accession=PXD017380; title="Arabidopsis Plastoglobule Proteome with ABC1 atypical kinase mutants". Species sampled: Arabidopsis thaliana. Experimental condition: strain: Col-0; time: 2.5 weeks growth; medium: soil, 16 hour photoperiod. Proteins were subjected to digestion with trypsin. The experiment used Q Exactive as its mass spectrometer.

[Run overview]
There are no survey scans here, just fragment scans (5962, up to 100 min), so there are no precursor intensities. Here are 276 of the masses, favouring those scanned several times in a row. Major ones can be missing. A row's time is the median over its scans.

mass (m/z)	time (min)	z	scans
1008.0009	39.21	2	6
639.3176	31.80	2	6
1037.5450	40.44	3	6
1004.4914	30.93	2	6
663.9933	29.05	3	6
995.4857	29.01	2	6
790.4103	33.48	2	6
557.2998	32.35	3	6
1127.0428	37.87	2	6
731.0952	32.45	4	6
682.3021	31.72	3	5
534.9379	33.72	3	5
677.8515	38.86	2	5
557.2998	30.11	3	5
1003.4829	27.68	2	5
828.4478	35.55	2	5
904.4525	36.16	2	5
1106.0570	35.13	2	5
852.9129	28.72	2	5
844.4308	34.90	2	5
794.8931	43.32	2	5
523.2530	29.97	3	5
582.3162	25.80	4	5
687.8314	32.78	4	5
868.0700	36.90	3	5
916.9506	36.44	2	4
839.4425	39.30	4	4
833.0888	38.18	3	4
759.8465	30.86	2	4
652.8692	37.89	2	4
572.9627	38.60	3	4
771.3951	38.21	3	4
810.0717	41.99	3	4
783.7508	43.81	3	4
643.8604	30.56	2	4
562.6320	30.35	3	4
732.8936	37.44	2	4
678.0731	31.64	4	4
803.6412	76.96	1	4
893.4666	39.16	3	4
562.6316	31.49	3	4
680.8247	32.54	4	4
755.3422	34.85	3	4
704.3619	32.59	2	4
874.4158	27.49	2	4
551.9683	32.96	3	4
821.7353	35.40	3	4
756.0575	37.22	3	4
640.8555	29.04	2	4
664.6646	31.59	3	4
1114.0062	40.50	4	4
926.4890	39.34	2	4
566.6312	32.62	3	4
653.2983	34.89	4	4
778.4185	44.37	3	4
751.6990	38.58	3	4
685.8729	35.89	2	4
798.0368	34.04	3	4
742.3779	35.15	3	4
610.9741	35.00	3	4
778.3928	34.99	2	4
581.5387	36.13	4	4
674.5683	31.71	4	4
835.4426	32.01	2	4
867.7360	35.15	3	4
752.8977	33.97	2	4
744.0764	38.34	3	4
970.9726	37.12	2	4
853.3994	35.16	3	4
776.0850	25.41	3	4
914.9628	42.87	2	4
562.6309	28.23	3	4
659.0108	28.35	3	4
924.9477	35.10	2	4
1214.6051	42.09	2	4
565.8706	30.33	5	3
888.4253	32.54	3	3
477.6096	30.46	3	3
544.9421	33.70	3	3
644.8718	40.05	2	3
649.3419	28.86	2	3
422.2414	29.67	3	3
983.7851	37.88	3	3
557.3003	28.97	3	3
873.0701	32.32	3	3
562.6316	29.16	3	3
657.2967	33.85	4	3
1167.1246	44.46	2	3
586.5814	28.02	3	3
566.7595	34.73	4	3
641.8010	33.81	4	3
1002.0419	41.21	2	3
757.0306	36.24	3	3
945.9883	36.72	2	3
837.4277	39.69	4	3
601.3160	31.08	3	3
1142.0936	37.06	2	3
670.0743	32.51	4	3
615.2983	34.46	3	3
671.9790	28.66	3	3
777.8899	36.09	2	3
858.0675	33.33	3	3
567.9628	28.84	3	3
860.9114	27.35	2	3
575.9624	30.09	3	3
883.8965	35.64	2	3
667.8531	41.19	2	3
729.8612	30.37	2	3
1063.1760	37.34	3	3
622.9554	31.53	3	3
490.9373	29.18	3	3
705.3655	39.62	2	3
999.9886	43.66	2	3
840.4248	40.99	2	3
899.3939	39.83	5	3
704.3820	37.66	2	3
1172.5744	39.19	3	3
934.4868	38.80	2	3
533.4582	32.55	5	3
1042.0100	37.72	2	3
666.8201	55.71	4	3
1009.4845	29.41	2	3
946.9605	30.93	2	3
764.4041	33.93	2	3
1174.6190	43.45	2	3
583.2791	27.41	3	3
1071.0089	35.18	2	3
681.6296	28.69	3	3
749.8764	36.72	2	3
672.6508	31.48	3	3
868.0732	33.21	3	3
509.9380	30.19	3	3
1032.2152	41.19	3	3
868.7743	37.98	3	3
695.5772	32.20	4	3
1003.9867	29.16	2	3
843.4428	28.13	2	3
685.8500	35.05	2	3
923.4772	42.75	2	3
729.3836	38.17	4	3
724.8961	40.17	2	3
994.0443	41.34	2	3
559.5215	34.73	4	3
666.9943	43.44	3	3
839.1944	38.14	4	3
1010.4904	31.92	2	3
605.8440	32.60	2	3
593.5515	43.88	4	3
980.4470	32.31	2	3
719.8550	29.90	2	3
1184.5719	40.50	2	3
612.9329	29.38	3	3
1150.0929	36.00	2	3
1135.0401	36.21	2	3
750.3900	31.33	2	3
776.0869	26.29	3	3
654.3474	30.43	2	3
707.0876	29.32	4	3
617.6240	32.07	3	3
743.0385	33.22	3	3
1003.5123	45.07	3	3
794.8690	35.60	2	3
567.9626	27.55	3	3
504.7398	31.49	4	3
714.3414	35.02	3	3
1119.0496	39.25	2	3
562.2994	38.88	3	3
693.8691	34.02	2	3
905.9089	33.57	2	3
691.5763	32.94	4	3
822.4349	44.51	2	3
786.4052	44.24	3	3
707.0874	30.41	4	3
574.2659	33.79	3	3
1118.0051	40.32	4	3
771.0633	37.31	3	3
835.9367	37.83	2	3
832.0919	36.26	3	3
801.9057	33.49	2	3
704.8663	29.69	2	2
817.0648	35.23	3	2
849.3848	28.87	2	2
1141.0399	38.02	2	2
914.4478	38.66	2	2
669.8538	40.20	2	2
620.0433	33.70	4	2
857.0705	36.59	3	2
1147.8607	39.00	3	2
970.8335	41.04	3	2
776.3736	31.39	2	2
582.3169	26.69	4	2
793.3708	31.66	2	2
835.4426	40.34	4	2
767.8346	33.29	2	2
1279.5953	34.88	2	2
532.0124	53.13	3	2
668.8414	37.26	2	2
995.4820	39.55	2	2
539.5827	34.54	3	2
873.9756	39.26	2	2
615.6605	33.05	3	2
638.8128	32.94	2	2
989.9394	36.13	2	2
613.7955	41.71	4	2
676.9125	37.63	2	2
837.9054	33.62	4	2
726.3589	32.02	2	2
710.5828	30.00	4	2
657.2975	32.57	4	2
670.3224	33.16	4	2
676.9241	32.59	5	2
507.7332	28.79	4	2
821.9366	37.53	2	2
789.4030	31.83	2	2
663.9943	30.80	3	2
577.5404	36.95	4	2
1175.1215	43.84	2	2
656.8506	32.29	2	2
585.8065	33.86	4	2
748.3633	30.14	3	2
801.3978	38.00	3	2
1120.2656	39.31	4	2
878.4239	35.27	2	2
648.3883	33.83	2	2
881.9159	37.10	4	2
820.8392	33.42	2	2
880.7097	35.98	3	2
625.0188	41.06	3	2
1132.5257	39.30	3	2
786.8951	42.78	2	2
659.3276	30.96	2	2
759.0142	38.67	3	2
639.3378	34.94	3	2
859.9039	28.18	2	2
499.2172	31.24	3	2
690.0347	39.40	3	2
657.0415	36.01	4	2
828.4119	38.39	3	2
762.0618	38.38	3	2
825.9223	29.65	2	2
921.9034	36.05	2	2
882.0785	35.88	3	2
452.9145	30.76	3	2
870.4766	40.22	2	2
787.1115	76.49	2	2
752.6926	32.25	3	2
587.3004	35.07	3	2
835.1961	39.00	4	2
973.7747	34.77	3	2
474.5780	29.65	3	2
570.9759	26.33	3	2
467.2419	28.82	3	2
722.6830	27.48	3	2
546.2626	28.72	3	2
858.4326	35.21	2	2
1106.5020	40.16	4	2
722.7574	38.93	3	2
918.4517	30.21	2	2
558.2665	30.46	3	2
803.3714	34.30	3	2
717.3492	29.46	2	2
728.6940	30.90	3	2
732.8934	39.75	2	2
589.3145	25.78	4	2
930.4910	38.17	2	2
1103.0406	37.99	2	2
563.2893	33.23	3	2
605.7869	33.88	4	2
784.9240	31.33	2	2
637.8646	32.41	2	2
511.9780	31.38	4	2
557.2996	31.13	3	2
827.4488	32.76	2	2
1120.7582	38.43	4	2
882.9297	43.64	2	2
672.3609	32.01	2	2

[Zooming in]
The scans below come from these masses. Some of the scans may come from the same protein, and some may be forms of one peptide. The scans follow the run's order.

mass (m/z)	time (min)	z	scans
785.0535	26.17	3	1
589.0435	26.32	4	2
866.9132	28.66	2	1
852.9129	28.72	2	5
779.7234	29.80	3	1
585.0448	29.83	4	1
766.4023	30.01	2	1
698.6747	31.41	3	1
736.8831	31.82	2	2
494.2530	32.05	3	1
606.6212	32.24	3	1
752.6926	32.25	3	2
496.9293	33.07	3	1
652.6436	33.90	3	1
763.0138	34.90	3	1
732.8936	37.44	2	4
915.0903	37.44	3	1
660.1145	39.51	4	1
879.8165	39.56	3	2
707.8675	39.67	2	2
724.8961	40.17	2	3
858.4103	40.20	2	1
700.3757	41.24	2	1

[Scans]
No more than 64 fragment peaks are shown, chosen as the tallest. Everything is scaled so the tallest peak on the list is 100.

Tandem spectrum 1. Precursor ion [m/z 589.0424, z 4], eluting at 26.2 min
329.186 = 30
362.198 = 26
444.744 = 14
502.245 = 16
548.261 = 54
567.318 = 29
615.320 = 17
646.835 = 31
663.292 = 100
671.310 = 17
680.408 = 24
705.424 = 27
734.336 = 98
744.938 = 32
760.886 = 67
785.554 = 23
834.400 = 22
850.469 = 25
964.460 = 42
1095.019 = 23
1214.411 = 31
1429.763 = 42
What it could be:
- TQVVAGTM[Oxidation]HHLTVEVADGETNK | 90%
Source protein: Cysteine proteinase inhibitor 1 (CYS1, Q945Q1)
Ion assignments:
329.186,b3
362.198,y3
548.261,y5
646.835,b12++
663.292,y6
734.336,y7
760.886,b14++
1095.019,b21-H2O++

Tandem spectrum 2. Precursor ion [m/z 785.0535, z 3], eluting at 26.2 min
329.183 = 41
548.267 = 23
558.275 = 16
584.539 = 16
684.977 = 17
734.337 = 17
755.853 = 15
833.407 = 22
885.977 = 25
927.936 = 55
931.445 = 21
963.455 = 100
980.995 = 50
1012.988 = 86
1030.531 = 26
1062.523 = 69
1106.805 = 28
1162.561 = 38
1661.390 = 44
The same neutral mass as scan 1, in a different charge state and at about the same time. Recurring here: that scan's b3, y5 and y7.
What it could be:
- TQVVAGTM[Oxidation]HHLTVEVADGETNK | 90%
Source protein: Cysteine proteinase inhibitor 1 (CYS1, Q945Q1)
Ion assignments:
329.183,b3
548.267,y5
734.337,y7
833.407,y8
927.936,y17++
963.455,y18++
980.995,y19-CH4SO++
1012.988,y19++
1030.531,y20-CH4SO++
1062.523,y20++
1162.561,y11

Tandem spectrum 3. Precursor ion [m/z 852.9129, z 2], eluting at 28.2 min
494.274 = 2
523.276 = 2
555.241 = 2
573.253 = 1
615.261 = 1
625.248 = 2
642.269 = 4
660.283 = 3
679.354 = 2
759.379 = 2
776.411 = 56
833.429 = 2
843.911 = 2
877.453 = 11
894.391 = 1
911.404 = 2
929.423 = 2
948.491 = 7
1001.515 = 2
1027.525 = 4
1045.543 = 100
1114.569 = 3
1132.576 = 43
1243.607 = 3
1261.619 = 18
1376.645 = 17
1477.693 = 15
What it could be:
- LNTDESPATPGQYGVR | 99%
Source protein: Thioredoxin M1, chloroplastic (At1g03680, O48737)
Ion assignments:
494.274,y4
523.276,y10++
555.241,b5-H2O
573.253,b5
642.269,b6-H2O
660.283,b6
679.354,y6
759.379,y7-NH3
776.411,y7
843.911,prec-H2O++
877.453,y8
911.404,b9-H2O
929.423,b9
948.491,y9
1027.525,y10-H2O
1045.543,y10
1114.569,y11-H2O
1132.576,y11
1243.607,y12-H2O
1261.619,y12
1376.645,y13
1477.693,y14

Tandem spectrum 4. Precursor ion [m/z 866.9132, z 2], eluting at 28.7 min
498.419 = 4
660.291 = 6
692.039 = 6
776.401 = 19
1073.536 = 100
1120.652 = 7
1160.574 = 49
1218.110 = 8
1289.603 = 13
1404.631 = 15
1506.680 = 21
What it could be:
- LNTDESPAT[Formyl]PGQYGVR | 40%
Source protein: Thioredoxin M1, chloroplastic (At1g03680, O48737), if the peptide is right
Ion assignments:
660.291,b6
776.401,y7
1073.536,y10
1160.574,y11
1289.603,y12
1404.631,y13

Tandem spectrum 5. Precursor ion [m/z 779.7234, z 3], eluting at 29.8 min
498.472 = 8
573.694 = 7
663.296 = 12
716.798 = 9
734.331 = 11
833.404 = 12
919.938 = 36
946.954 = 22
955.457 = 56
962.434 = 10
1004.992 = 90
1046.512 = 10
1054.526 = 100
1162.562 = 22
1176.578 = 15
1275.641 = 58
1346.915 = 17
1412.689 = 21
Relative to scan 2, the neutral mass is about 15.99 Da lighter. Recurring here: scan 2's y7, y8 and y11. Moved by the same mass, divided by the ion's charge: scan 2's y17++ to 919.938, y18++ to 955.457, y19++ to 1004.992, y20++ to 1054.526.
What it could be:
- TQVVAGTMHHLTVEVADGETNK | 99%
Source protein: Cysteine proteinase inhibitor 1 (CYS1, Q945Q1)
Ion assignments:
663.296,y6
734.331,y7
833.404,y8
919.938,y17++
955.457,y18++
962.434,y9
1004.992,y19++
1054.526,y20++
1162.562,y11
1275.641,y12
1412.689,y13

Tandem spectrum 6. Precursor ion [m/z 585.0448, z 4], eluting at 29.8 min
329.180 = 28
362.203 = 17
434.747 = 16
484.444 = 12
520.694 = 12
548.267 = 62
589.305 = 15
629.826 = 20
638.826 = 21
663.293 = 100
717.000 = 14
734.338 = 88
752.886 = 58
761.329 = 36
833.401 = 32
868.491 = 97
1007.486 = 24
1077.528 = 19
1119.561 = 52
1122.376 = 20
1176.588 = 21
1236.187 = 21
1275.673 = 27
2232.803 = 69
The same neutral mass as scan 5, in a different charge state and at about the same time. The peaks in common include scan 5's y6, y7 and y8.
What it could be:
- TQVVAGTMHHLTVEVADGETNK | 90%
Source protein: Cysteine proteinase inhibitor 1 (CYS1, Q945Q1)
Ion assignments:
329.180,b3
362.203,y3
548.267,y5
629.826,b12-H2O++
638.826,b12++
663.293,y6
734.338,y7
752.886,b14++
833.401,y8

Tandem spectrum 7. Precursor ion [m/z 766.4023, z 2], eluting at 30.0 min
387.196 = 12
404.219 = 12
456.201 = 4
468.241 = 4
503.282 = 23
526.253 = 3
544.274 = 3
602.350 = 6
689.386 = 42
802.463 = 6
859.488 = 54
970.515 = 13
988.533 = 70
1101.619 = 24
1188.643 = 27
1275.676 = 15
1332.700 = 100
What it could be:
- AQGSSIEGISVVQEK | 99%
Source protein: At5g57040 (GLXI-LIKE, Q9LTR8)
Ion assignments:
404.219,y3
503.282,y4
526.253,b6-H2O
544.274,b6
602.350,y5
689.386,y6
802.463,y7
859.488,y8
970.515,y9-H2O
988.533,y9
1101.619,y10
1188.643,y11
1275.676,y12
1332.700,y13

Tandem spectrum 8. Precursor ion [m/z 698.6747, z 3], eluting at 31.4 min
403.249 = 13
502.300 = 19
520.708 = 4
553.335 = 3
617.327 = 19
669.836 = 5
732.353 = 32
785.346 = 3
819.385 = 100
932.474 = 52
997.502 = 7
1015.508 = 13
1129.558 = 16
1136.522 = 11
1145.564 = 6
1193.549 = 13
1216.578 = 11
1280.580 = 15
What it could be:
- LVTGTVDQSGGM[Oxidation]LSDDVVER | 90%
Source protein: Ferredoxin C 1, chloroplastic (FDC1, O23344)
Ion assignments:
502.300,y4
553.335,b6-H2O
617.327,y5
732.353,y6
819.385,y7
932.474,y8
997.502,b11-H2O
1015.508,b11
1129.558,y11-CH4SO
1136.522,y10
1193.549,y11
1216.578,y12-CH4SO
1280.580,y12

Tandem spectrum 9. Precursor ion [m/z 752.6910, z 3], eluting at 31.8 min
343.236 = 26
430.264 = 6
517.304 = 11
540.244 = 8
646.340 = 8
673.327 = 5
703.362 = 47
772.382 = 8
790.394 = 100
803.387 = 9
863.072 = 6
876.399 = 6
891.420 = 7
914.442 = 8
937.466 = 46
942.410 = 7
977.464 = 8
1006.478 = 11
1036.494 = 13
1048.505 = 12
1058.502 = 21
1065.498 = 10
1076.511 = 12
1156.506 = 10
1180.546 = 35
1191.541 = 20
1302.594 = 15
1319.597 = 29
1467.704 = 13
What it could be:
- ANGYFVHSTVDQFSGESSPVK | 99%
Source protein: Peptidyl-prolyl cis-trans isomerase FKBP16-1, chloroplastic (FKBP16-1, Q944B0)
Ion assignments:
343.236,y3
430.264,y4
517.304,y5
646.340,y6
703.362,y7
772.382,y8-H2O
790.394,y8
876.399,b8
937.466,y9
977.464,b9
1048.505,y10-NH3
1058.502,b10-H2O
1076.511,b10
1180.546,y11
1191.541,b11
1302.594,b12-NH3
1319.597,b12
1467.704,y14

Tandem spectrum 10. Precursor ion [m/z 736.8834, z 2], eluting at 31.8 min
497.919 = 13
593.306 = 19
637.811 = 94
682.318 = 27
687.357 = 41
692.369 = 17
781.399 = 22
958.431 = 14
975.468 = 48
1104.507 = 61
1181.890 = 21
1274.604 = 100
What it could be:
- VVGLEGHVMEQFK | 99%
Source protein: hypothetical protein (AT9943_LOCUS12109, A0A7G2EQP0)
Ion assignments:
637.811,y11++
682.318,y5
692.369,b7
781.399,y6
958.431,y8-NH3
975.468,y8
1104.507,y9
1274.604,y11

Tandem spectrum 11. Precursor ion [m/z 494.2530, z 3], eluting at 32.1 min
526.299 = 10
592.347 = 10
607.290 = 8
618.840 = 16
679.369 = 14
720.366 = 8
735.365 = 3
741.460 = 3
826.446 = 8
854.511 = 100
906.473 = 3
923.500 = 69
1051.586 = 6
What it could be:
- DEGQKPFSFQIGK | 99%
Source protein: Peptidyl-prolyl cis-trans isomerase FKBP12 (FKBP12, Q8LGG0)
Ion assignments:
526.299,y9++
592.347,y5
607.290,int PFSFQ
618.840,y11++
679.369,y6
720.366,int PFSFQI
826.446,y7
906.473,y8-NH3
923.500,y8
1051.586,y9

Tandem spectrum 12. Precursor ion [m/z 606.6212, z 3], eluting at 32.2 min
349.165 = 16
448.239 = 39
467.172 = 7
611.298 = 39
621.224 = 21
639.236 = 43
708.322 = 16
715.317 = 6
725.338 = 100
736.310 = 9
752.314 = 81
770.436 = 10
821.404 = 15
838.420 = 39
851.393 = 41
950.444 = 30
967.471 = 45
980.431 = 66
What it could be:
- EAHEGDLVELNYVC[Carbamidomethyl]R[Methyl] | 90%
Source protein: Peptidyl-prolyl cis-trans isomerase FKBP16-1, chloroplastic (FKBP16-1, Q944B0)
Ion assignments:
349.165,y2
448.239,y3
611.298,y4
621.224,b6-H2O
639.236,b6
708.322,y5-NH3
725.338,y5
752.314,b7
821.404,y6-NH3
838.420,y6
851.393,b8
950.444,y7-NH3
967.471,y7
980.431,b9

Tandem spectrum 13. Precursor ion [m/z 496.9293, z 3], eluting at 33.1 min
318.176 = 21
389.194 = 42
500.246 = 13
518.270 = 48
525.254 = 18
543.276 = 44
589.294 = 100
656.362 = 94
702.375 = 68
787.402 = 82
What it could be:
- KGDLELMLAEANGK | 90%
Source protein: Glutaredoxin-C5, chloroplastic (GRXC5, Q8GWS0)
Ion assignments:
318.176,y3
500.246,y5-H2O
543.276,b5
589.294,y6
656.362,b6
702.375,y7
787.402,b7

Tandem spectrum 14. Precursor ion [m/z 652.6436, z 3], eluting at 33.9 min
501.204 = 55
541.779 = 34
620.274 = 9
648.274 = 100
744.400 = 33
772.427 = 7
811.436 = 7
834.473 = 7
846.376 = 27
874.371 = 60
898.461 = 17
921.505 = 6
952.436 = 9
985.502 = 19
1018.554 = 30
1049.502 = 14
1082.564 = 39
What it could be:
- RNDDFPEPSSYM[Oxidation]QLLK | 90%
Source protein: hypothetical protein (AT9943_LOCUS12109, A0A7G2EQP0)
Ion assignments:
501.204,b4
541.779,y9++
620.274,a5
648.274,b5
811.436,y6
834.473,y7-CH4SO
846.376,a7
874.371,b7
898.461,y7
921.505,y8-CH4SO
985.502,y8
1018.554,y9-CH4SO
1082.564,y9

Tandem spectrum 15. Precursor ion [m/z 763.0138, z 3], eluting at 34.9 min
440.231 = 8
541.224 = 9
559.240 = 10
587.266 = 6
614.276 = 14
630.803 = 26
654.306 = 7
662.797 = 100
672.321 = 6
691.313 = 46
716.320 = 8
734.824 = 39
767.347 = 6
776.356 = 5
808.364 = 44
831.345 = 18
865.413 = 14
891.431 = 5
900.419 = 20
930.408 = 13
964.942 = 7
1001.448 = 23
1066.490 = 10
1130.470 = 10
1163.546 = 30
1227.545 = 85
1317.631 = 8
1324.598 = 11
What it could be:
- DGSVEALFSGPPEAVDEM[Oxidation]HQR | 99%
Source protein: acylphosphatase (At5g03370, A0A654FXY8)
Ion assignments:
440.231,y3
541.224,b6-H2O
559.240,b6
587.266,y4
614.276,y10++
630.803,y11-CH4SO++
654.306,b7-H2O
662.797,y11++
672.321,b7
691.313,y12++
716.320,y5
734.824,y13++
767.347,y6-CH4SO
808.364,y14++
831.345,y6
891.431,y16-H2O++
900.419,y16++
930.408,y7
964.942,y17++
1001.448,y8
1066.490,y9-CH4SO
1130.470,y9
1163.546,y10-CH4SO
1227.545,y10
1324.598,y11

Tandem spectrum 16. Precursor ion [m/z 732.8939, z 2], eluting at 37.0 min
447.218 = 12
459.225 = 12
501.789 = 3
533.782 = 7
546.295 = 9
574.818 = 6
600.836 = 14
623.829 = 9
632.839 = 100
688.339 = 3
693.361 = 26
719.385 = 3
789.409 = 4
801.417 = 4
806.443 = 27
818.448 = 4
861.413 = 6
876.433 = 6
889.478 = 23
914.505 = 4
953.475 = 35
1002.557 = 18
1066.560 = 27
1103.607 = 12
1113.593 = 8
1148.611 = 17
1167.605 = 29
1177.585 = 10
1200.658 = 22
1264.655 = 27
What it could be:
- SIPTIM[Oxidation]IFVNGEK | 99%
Source protein: Thioredoxin M1, chloroplastic (At1g03680, O48737)
Ion assignments:
447.218,y4
459.225,int PTIM[Oxidation]
533.782,y9++
546.295,y5
600.836,y11-CH4SO++
623.829,y11-H2O++
632.839,y11++
693.361,y6
789.409,y7-NH3
806.443,y7
889.478,y8-CH4SO
953.475,y8
1002.557,y9-CH4SO
1066.560,y9
1103.607,y10-CH4SO
1167.605,y10
1200.658,y11-CH4SO
1264.655,y11

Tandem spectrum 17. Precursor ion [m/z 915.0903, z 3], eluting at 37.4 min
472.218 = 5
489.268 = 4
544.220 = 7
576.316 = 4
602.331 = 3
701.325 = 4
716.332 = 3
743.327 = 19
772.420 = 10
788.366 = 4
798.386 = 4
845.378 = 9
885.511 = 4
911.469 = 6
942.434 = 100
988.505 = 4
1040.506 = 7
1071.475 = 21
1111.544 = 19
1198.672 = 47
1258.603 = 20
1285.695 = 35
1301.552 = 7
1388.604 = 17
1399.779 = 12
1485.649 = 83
What it could be:
- GPPAAM[Oxidation]VTGLEAFPSTEEPGSSFEYR | 90%
Source protein: acylphosphatase (At5g03370, A0A654FXY8)
Ion assignments:
576.316,b7-CH4SO
701.325,y5
743.327,y13++
788.366,y6
798.386,b9
845.378,y7
911.469,b10
942.434,y8
1040.506,b11
1071.475,y9
1111.544,b12
1258.603,b13
1301.552,y11
1388.604,y12
1485.649,y13

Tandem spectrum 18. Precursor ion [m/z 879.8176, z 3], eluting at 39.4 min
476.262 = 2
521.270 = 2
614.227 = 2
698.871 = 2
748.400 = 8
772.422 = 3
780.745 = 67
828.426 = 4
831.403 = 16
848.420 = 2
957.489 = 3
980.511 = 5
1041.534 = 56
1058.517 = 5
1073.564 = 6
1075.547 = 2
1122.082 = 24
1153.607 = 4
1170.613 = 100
What it could be:
- ALIPPSVGYINETLKPIPEEFGPR | 90%
Source protein: Peptidyl-prolyl cis-trans isomerase FKBP16-1, chloroplastic (FKBP16-1, Q944B0)
Ion assignments:
476.262,y4
521.270,y9++
748.400,y13-NH3++
780.745,y21+++
831.403,y7
980.511,y17++
1041.534,y9
1073.564,y19++
1122.082,y20++
1170.613,y21++

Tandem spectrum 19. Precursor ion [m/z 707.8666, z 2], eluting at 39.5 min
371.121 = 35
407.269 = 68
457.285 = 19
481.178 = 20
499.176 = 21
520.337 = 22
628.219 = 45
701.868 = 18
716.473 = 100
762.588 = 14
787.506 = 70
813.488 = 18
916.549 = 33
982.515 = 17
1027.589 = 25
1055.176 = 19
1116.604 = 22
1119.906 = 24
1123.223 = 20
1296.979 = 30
What it could be:
- [Gln->pyro-Glu]-QSGDQEAPVIFLK | 90%
Source protein: Thioredoxin-like 4, chloroplastic (At1g07700, Q9C5C5)
Ion assignments:
371.121,b4
407.269,y3
499.176,b5
628.219,b6
716.473,y6
787.506,y7
916.549,y8
1027.589,y9-NH3

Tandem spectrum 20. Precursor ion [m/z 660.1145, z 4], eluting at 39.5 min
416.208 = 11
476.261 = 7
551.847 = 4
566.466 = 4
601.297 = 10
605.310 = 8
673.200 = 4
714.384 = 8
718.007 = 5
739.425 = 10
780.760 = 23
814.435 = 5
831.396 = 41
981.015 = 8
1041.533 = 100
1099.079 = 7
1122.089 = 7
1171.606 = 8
The same neutral mass as scan 18, at another charge and at about the same time. The peaks in common include that scan's y4, y7, y9, y20++ and y21+++.
What it could be:
- ALIPPSVGYINETLKPIPEEFGPR | 90%
Source protein: Peptidyl-prolyl cis-trans isomerase FKBP16-1, chloroplastic (FKBP16-1, Q944B0)
Ion assignments:
416.208,y7++
476.261,y4
601.297,int PPSVGY
605.310,y5
780.760,y21+++
831.396,y7
1041.533,y9
1122.089,y20++

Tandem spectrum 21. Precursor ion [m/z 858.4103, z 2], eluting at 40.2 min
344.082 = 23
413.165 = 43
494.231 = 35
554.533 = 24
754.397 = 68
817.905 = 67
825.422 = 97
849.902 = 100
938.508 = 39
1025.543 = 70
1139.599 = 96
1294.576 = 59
What it could be:
- QSVDM[Oxidation]NSIAFLFDGR | 90%
Source protein: Small ubiquitin-related modifier 1 (SUMO1, P55852)
Ion assignments:
413.165,b4-NH3
494.231,y4
754.397,y6
825.422,y7
849.902,prec-NH3++
938.508,y8
1025.543,y9
1139.599,y10

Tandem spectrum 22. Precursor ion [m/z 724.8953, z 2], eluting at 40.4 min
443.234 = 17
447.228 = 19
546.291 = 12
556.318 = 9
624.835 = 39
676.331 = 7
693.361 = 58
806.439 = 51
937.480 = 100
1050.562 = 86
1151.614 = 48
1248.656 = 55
Against scan 16, the neutral mass is about 16.00 Da lighter. The peaks in common include that scan's y5, y6 and y7. Shifted by that mass, divided by the ion's charge: scan 16's y8 to 937.480, y9 to 1050.562, y10 to 1151.614, y11 to 1248.656, y11++ to 624.835.
What it could be:
- SIPTIMIFVNGEK | 99%
Source protein: Thioredoxin M1, chloroplastic (At1g03680, O48737)
Ion assignments:
443.234,int PTIM
546.291,y5
556.318,int PTIMI
624.835,y11++
676.331,y6-NH3
693.361,y6
806.439,y7
937.480,y8
1050.562,y9
1151.614,y10
1248.656,y11

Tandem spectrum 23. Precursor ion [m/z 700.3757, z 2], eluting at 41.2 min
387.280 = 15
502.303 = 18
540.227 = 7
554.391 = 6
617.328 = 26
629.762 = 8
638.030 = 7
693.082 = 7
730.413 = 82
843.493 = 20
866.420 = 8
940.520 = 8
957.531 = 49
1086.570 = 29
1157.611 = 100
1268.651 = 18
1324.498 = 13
What it could be:
- LEAENILDDLVR | 99%
Source protein: Plasma membrane fusion protein (At5g42765, F4K329)
Ion assignments:
502.303,y4
540.227,b5-NH3
617.328,y5
730.413,y6
843.493,y7
940.520,y8-NH3
957.531,y8
1086.570,y9
1157.611,y10
1268.651,y11-H2O

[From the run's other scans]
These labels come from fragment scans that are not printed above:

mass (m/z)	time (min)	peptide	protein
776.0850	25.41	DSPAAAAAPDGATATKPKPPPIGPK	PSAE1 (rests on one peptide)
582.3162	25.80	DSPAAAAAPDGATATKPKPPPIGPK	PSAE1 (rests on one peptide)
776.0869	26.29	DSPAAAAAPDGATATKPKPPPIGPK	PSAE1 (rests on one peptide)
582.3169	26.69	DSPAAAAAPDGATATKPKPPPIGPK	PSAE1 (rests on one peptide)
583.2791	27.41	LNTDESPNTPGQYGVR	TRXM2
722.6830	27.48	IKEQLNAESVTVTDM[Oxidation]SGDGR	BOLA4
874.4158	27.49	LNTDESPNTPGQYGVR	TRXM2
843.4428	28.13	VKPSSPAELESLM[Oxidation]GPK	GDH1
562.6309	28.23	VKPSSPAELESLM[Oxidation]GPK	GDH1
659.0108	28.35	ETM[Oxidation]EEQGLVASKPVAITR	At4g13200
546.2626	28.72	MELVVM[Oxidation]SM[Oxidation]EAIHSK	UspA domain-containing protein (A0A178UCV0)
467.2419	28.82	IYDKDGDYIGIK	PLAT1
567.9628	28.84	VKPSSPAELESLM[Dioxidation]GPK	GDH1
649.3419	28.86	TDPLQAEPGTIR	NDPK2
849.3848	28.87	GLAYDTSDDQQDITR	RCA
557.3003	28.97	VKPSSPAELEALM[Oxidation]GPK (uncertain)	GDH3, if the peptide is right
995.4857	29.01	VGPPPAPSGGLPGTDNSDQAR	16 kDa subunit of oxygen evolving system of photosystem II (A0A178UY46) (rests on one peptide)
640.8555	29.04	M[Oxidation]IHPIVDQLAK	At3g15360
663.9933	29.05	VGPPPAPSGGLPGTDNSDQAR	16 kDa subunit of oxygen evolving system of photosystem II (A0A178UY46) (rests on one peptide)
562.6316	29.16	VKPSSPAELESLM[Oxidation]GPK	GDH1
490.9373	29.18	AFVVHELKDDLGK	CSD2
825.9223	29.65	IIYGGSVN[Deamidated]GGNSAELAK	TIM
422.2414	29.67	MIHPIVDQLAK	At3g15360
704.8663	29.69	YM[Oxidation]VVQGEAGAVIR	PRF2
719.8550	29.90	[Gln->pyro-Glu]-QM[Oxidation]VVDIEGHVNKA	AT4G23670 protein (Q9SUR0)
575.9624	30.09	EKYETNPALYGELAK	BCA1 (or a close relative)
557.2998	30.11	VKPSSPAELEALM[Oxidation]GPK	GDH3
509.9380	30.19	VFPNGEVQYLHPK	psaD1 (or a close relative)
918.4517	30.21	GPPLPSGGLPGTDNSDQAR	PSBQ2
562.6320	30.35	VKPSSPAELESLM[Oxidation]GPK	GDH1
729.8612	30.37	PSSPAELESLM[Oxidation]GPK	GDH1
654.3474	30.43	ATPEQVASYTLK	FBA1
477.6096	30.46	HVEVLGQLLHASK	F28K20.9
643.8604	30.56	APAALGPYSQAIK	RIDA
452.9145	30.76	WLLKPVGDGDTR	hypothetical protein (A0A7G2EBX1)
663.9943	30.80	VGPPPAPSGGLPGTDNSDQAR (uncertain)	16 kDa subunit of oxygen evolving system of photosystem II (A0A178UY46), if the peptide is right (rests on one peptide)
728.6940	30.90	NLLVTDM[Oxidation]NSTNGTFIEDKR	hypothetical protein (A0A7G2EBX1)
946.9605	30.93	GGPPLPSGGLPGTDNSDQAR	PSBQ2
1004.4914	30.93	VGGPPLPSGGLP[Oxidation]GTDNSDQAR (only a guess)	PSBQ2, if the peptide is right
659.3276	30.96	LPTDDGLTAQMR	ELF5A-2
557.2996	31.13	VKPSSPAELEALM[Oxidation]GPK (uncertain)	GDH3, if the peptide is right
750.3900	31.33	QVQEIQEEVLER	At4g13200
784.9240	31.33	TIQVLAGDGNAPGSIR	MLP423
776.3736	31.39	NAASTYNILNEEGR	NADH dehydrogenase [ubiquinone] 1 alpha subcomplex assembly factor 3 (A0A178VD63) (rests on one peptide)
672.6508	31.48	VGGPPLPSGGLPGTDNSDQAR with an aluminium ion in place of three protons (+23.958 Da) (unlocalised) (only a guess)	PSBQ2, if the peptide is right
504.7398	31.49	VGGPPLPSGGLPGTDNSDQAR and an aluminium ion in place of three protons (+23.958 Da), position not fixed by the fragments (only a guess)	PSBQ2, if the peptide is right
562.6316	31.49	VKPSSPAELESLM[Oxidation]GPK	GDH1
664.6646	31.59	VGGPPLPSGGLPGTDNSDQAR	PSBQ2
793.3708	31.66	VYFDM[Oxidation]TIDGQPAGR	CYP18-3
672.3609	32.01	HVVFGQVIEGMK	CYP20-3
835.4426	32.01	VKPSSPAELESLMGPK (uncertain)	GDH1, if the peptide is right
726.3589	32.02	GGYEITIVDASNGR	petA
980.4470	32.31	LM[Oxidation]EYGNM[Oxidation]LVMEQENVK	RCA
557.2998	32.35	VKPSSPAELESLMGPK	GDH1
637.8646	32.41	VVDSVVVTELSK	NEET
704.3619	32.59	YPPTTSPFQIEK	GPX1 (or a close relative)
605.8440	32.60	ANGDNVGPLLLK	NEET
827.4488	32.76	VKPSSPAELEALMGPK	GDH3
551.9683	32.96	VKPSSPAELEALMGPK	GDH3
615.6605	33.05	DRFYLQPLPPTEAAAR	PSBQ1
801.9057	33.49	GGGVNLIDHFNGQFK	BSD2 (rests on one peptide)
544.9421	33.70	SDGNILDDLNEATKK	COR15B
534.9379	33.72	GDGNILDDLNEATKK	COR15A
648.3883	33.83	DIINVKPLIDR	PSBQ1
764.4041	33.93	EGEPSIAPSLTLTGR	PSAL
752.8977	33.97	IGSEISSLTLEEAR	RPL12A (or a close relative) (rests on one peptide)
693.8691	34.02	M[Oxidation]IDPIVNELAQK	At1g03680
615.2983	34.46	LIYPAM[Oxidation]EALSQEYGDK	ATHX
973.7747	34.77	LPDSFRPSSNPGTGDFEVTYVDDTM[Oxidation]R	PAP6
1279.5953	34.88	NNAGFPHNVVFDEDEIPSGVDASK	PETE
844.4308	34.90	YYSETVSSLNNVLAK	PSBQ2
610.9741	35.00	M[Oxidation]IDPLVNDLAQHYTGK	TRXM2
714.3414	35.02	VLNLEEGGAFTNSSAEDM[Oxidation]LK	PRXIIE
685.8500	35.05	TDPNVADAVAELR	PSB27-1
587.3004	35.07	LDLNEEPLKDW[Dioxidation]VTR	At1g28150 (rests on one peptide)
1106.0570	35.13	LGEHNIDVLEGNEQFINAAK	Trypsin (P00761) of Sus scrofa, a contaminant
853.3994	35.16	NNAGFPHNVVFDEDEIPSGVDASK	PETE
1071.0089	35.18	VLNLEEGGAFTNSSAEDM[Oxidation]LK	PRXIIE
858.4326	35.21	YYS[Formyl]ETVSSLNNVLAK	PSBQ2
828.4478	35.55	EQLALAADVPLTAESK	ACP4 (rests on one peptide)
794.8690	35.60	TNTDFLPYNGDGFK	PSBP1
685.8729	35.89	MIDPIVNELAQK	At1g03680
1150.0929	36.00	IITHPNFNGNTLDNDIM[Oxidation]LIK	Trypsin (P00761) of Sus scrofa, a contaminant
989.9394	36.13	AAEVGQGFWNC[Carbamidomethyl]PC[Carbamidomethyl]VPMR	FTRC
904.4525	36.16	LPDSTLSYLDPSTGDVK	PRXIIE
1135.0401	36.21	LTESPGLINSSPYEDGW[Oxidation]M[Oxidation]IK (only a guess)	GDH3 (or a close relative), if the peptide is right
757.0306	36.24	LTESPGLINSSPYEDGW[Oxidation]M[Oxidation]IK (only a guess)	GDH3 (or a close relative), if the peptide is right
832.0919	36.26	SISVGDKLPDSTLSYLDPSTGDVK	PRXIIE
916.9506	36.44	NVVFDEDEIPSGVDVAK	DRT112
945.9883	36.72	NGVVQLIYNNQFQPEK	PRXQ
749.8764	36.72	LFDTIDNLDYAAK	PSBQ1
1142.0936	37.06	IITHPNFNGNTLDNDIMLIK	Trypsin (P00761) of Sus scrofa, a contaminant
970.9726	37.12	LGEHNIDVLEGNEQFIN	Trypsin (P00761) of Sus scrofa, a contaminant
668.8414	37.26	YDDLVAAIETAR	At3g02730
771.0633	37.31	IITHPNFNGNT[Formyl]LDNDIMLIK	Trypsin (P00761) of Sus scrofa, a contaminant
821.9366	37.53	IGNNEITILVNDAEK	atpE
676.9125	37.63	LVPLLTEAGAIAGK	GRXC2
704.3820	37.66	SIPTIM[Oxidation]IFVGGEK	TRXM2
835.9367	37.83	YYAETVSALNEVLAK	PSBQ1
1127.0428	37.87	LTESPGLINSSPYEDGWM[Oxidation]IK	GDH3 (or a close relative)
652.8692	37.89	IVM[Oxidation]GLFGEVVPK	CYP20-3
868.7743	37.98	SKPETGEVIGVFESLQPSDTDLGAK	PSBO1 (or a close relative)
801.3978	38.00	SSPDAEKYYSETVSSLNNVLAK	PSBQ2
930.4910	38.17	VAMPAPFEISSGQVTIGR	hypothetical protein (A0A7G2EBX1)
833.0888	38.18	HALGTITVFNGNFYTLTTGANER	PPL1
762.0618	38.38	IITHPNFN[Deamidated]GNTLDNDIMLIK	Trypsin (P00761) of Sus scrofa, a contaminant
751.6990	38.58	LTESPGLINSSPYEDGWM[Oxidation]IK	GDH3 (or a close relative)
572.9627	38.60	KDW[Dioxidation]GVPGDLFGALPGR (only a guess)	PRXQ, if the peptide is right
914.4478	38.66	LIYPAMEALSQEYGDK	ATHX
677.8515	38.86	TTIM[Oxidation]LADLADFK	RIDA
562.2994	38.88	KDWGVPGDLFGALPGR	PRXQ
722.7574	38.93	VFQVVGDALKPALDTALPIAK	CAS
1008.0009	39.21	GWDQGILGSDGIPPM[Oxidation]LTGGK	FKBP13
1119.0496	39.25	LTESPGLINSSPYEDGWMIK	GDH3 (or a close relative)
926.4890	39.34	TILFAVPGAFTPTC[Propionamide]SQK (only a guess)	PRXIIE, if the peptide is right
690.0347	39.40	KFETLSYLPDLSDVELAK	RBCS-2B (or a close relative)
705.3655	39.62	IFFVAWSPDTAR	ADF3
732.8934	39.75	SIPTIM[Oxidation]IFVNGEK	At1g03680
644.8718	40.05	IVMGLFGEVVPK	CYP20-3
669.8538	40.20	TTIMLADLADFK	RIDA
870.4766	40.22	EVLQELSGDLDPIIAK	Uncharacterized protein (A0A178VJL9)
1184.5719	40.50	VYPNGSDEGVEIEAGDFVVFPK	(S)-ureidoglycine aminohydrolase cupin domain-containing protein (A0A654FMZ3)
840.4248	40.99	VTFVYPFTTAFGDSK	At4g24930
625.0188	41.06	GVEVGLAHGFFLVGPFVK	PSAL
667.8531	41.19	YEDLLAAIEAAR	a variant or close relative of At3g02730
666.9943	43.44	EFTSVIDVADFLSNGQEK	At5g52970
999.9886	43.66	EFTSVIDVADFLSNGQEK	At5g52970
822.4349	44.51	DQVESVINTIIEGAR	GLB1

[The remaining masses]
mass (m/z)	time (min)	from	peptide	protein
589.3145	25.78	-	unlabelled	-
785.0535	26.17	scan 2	TQVVAGTM[Oxidation]HHLTVEVADGETNK	CYS1
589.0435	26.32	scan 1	TQVVAGTM[Oxidation]HHLTVEVADGETNK	CYS1
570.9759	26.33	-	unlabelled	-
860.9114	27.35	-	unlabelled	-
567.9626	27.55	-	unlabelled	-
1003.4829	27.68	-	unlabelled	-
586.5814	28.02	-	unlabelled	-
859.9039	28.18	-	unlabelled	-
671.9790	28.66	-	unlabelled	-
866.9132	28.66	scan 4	LNTDESPAT[Formyl]PGQYGVR (only a guess)	At1g03680, if the peptide is right
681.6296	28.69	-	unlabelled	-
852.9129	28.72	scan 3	LNTDESPATPGQYGVR	At1g03680
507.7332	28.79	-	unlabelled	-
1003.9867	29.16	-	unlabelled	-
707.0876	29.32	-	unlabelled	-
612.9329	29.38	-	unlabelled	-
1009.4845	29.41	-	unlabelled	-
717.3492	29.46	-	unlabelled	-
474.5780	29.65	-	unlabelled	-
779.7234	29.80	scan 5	TQVVAGTMHHLTVEVADGETNK	CYS1
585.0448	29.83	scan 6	TQVVAGTMHHLTVEVADGETNK	CYS1
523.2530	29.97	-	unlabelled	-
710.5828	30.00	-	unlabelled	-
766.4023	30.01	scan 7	AQGSSIEGISVVQEK	GLXI-LIKE
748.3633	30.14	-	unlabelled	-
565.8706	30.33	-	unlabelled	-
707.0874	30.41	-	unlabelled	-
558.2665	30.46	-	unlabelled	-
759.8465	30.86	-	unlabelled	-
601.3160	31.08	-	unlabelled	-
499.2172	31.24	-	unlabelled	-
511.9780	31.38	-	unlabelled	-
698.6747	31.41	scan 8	LVTGTVDQSGGM[Oxidation]LSDDVVER	FDC1
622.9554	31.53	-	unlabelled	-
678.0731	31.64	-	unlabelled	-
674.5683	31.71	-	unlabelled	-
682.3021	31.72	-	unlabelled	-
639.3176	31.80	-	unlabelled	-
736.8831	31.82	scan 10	VVGLEGHVMEQFK	hypothetical protein (A0A7G2EQP0)
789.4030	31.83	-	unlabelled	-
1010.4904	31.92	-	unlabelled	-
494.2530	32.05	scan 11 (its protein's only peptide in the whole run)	DEGQKPFSFQIGK	FKBP12 (rests on one peptide)
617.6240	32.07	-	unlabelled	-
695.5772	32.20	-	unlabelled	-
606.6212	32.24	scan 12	EAHEGDLVELNYVC[Carbamidomethyl]R[Methyl]	FKBP16-1
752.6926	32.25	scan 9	ANGYFVHSTVDQFSGESSPVK	FKBP16-1
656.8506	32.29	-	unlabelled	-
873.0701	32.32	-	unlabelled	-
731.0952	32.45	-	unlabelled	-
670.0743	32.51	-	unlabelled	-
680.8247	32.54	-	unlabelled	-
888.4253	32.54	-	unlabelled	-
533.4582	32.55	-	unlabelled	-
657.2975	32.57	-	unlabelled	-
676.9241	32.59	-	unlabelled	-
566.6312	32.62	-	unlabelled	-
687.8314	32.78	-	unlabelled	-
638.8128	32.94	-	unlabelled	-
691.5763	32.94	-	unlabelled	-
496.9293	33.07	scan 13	KGDLELMLAEANGK	GRXC5
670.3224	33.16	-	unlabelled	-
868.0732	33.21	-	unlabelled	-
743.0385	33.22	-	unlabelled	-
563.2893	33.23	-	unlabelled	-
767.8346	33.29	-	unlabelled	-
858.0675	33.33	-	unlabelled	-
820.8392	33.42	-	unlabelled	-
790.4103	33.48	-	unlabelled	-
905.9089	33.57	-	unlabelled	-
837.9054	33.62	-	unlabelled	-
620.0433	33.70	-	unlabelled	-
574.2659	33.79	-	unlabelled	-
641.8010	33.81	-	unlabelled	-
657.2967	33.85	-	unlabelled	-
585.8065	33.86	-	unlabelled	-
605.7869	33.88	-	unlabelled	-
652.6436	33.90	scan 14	RNDDFPEPSSYM[Oxidation]QLLK	hypothetical protein (A0A7G2EQP0)
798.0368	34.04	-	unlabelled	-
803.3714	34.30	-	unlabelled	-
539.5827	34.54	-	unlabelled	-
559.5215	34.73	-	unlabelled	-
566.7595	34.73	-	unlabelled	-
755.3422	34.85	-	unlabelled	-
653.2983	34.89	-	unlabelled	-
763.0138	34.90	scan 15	DGSVEALFSGPPEAVDEM[Oxidation]HQR	acylphosphatase (A0A654FXY8)
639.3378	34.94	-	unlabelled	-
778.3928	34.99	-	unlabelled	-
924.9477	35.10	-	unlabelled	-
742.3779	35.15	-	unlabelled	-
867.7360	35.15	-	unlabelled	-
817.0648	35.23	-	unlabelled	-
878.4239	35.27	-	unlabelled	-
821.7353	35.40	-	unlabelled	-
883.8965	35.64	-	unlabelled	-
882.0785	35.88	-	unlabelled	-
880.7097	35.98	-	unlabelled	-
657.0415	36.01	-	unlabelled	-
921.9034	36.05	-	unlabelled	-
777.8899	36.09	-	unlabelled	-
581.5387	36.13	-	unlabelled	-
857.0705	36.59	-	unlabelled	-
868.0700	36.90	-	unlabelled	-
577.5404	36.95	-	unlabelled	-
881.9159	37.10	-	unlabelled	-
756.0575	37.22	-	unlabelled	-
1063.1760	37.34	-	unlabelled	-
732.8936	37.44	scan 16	SIPTIM[Oxidation]IFVNGEK	At1g03680
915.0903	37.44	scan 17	GPPAAM[Oxidation]VTGLEAFPSTEEPGSSFEYR	acylphosphatase (A0A654FXY8)
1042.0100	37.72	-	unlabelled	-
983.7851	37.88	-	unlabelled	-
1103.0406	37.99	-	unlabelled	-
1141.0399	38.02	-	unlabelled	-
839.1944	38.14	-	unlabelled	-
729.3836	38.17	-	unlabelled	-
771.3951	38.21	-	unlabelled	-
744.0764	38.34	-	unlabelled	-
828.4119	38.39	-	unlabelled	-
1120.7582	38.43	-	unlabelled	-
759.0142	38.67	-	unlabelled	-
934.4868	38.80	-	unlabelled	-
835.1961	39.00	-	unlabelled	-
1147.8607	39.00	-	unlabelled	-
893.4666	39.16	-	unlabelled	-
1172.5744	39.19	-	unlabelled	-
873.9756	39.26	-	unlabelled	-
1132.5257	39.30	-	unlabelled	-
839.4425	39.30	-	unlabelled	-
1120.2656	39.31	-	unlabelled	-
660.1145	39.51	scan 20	ALIPPSVGYINETLKPIPEEFGPR	FKBP16-1
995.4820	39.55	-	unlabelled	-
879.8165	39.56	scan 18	ALIPPSVGYINETLKPIPEEFGPR	FKBP16-1
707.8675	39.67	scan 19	[Gln->pyro-Glu]-QSGDQEAPVIFLK	At1g07700
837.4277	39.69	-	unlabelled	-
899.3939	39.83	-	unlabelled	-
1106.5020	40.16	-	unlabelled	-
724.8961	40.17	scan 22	SIPTIMIFVNGEK	At1g03680
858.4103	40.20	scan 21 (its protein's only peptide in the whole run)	QSVDM[Oxidation]NSIAFLFDGR	SUMO1 (rests on one peptide)
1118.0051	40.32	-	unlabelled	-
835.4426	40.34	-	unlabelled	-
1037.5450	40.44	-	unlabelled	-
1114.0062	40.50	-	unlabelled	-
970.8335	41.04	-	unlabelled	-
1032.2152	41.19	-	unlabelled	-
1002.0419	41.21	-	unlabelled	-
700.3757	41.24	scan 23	LEAENILDDLVR	Plasma membrane fusion protein (F4K329)
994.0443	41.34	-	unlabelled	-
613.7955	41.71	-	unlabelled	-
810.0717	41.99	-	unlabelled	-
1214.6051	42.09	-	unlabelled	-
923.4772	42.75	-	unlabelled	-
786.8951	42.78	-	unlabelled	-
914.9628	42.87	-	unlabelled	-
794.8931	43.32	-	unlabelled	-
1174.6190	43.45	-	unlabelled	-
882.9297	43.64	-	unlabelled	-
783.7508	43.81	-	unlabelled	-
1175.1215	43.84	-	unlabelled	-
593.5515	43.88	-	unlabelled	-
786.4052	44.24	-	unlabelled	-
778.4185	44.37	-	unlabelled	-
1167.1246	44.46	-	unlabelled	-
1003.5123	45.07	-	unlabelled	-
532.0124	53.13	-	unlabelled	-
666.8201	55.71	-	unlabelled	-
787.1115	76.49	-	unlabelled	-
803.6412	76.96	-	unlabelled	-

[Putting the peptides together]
- Scans 3, 16 and 22: 2 peptides of Thioredoxin M1, chloroplastic (At1g03680, O48737). These scans cover residues 130-158 of its 179 residues. Scan 4 may belong here too.
- Scans 9, 12, 18 and 20: 3 peptides of Peptidyl-prolyl cis-trans isomerase FKBP16-1, chloroplastic (FKBP16-1, Q944B0). These scans cover residues 100-114, 116-136 and 163-186 of its 207 residues.
- Scans 10 and 14: 2 peptides of hypothetical protein (AT9943_LOCUS12109, A0A7G2EQP0). These scans cover residues 85-97 and 124-139 of its 226 residues.
- Scans 15 and 17: 2 peptides of acylphosphatase (At5g03370, A0A654FXY8). These scans cover residues 119-139 and 143-168 of its 171 residues.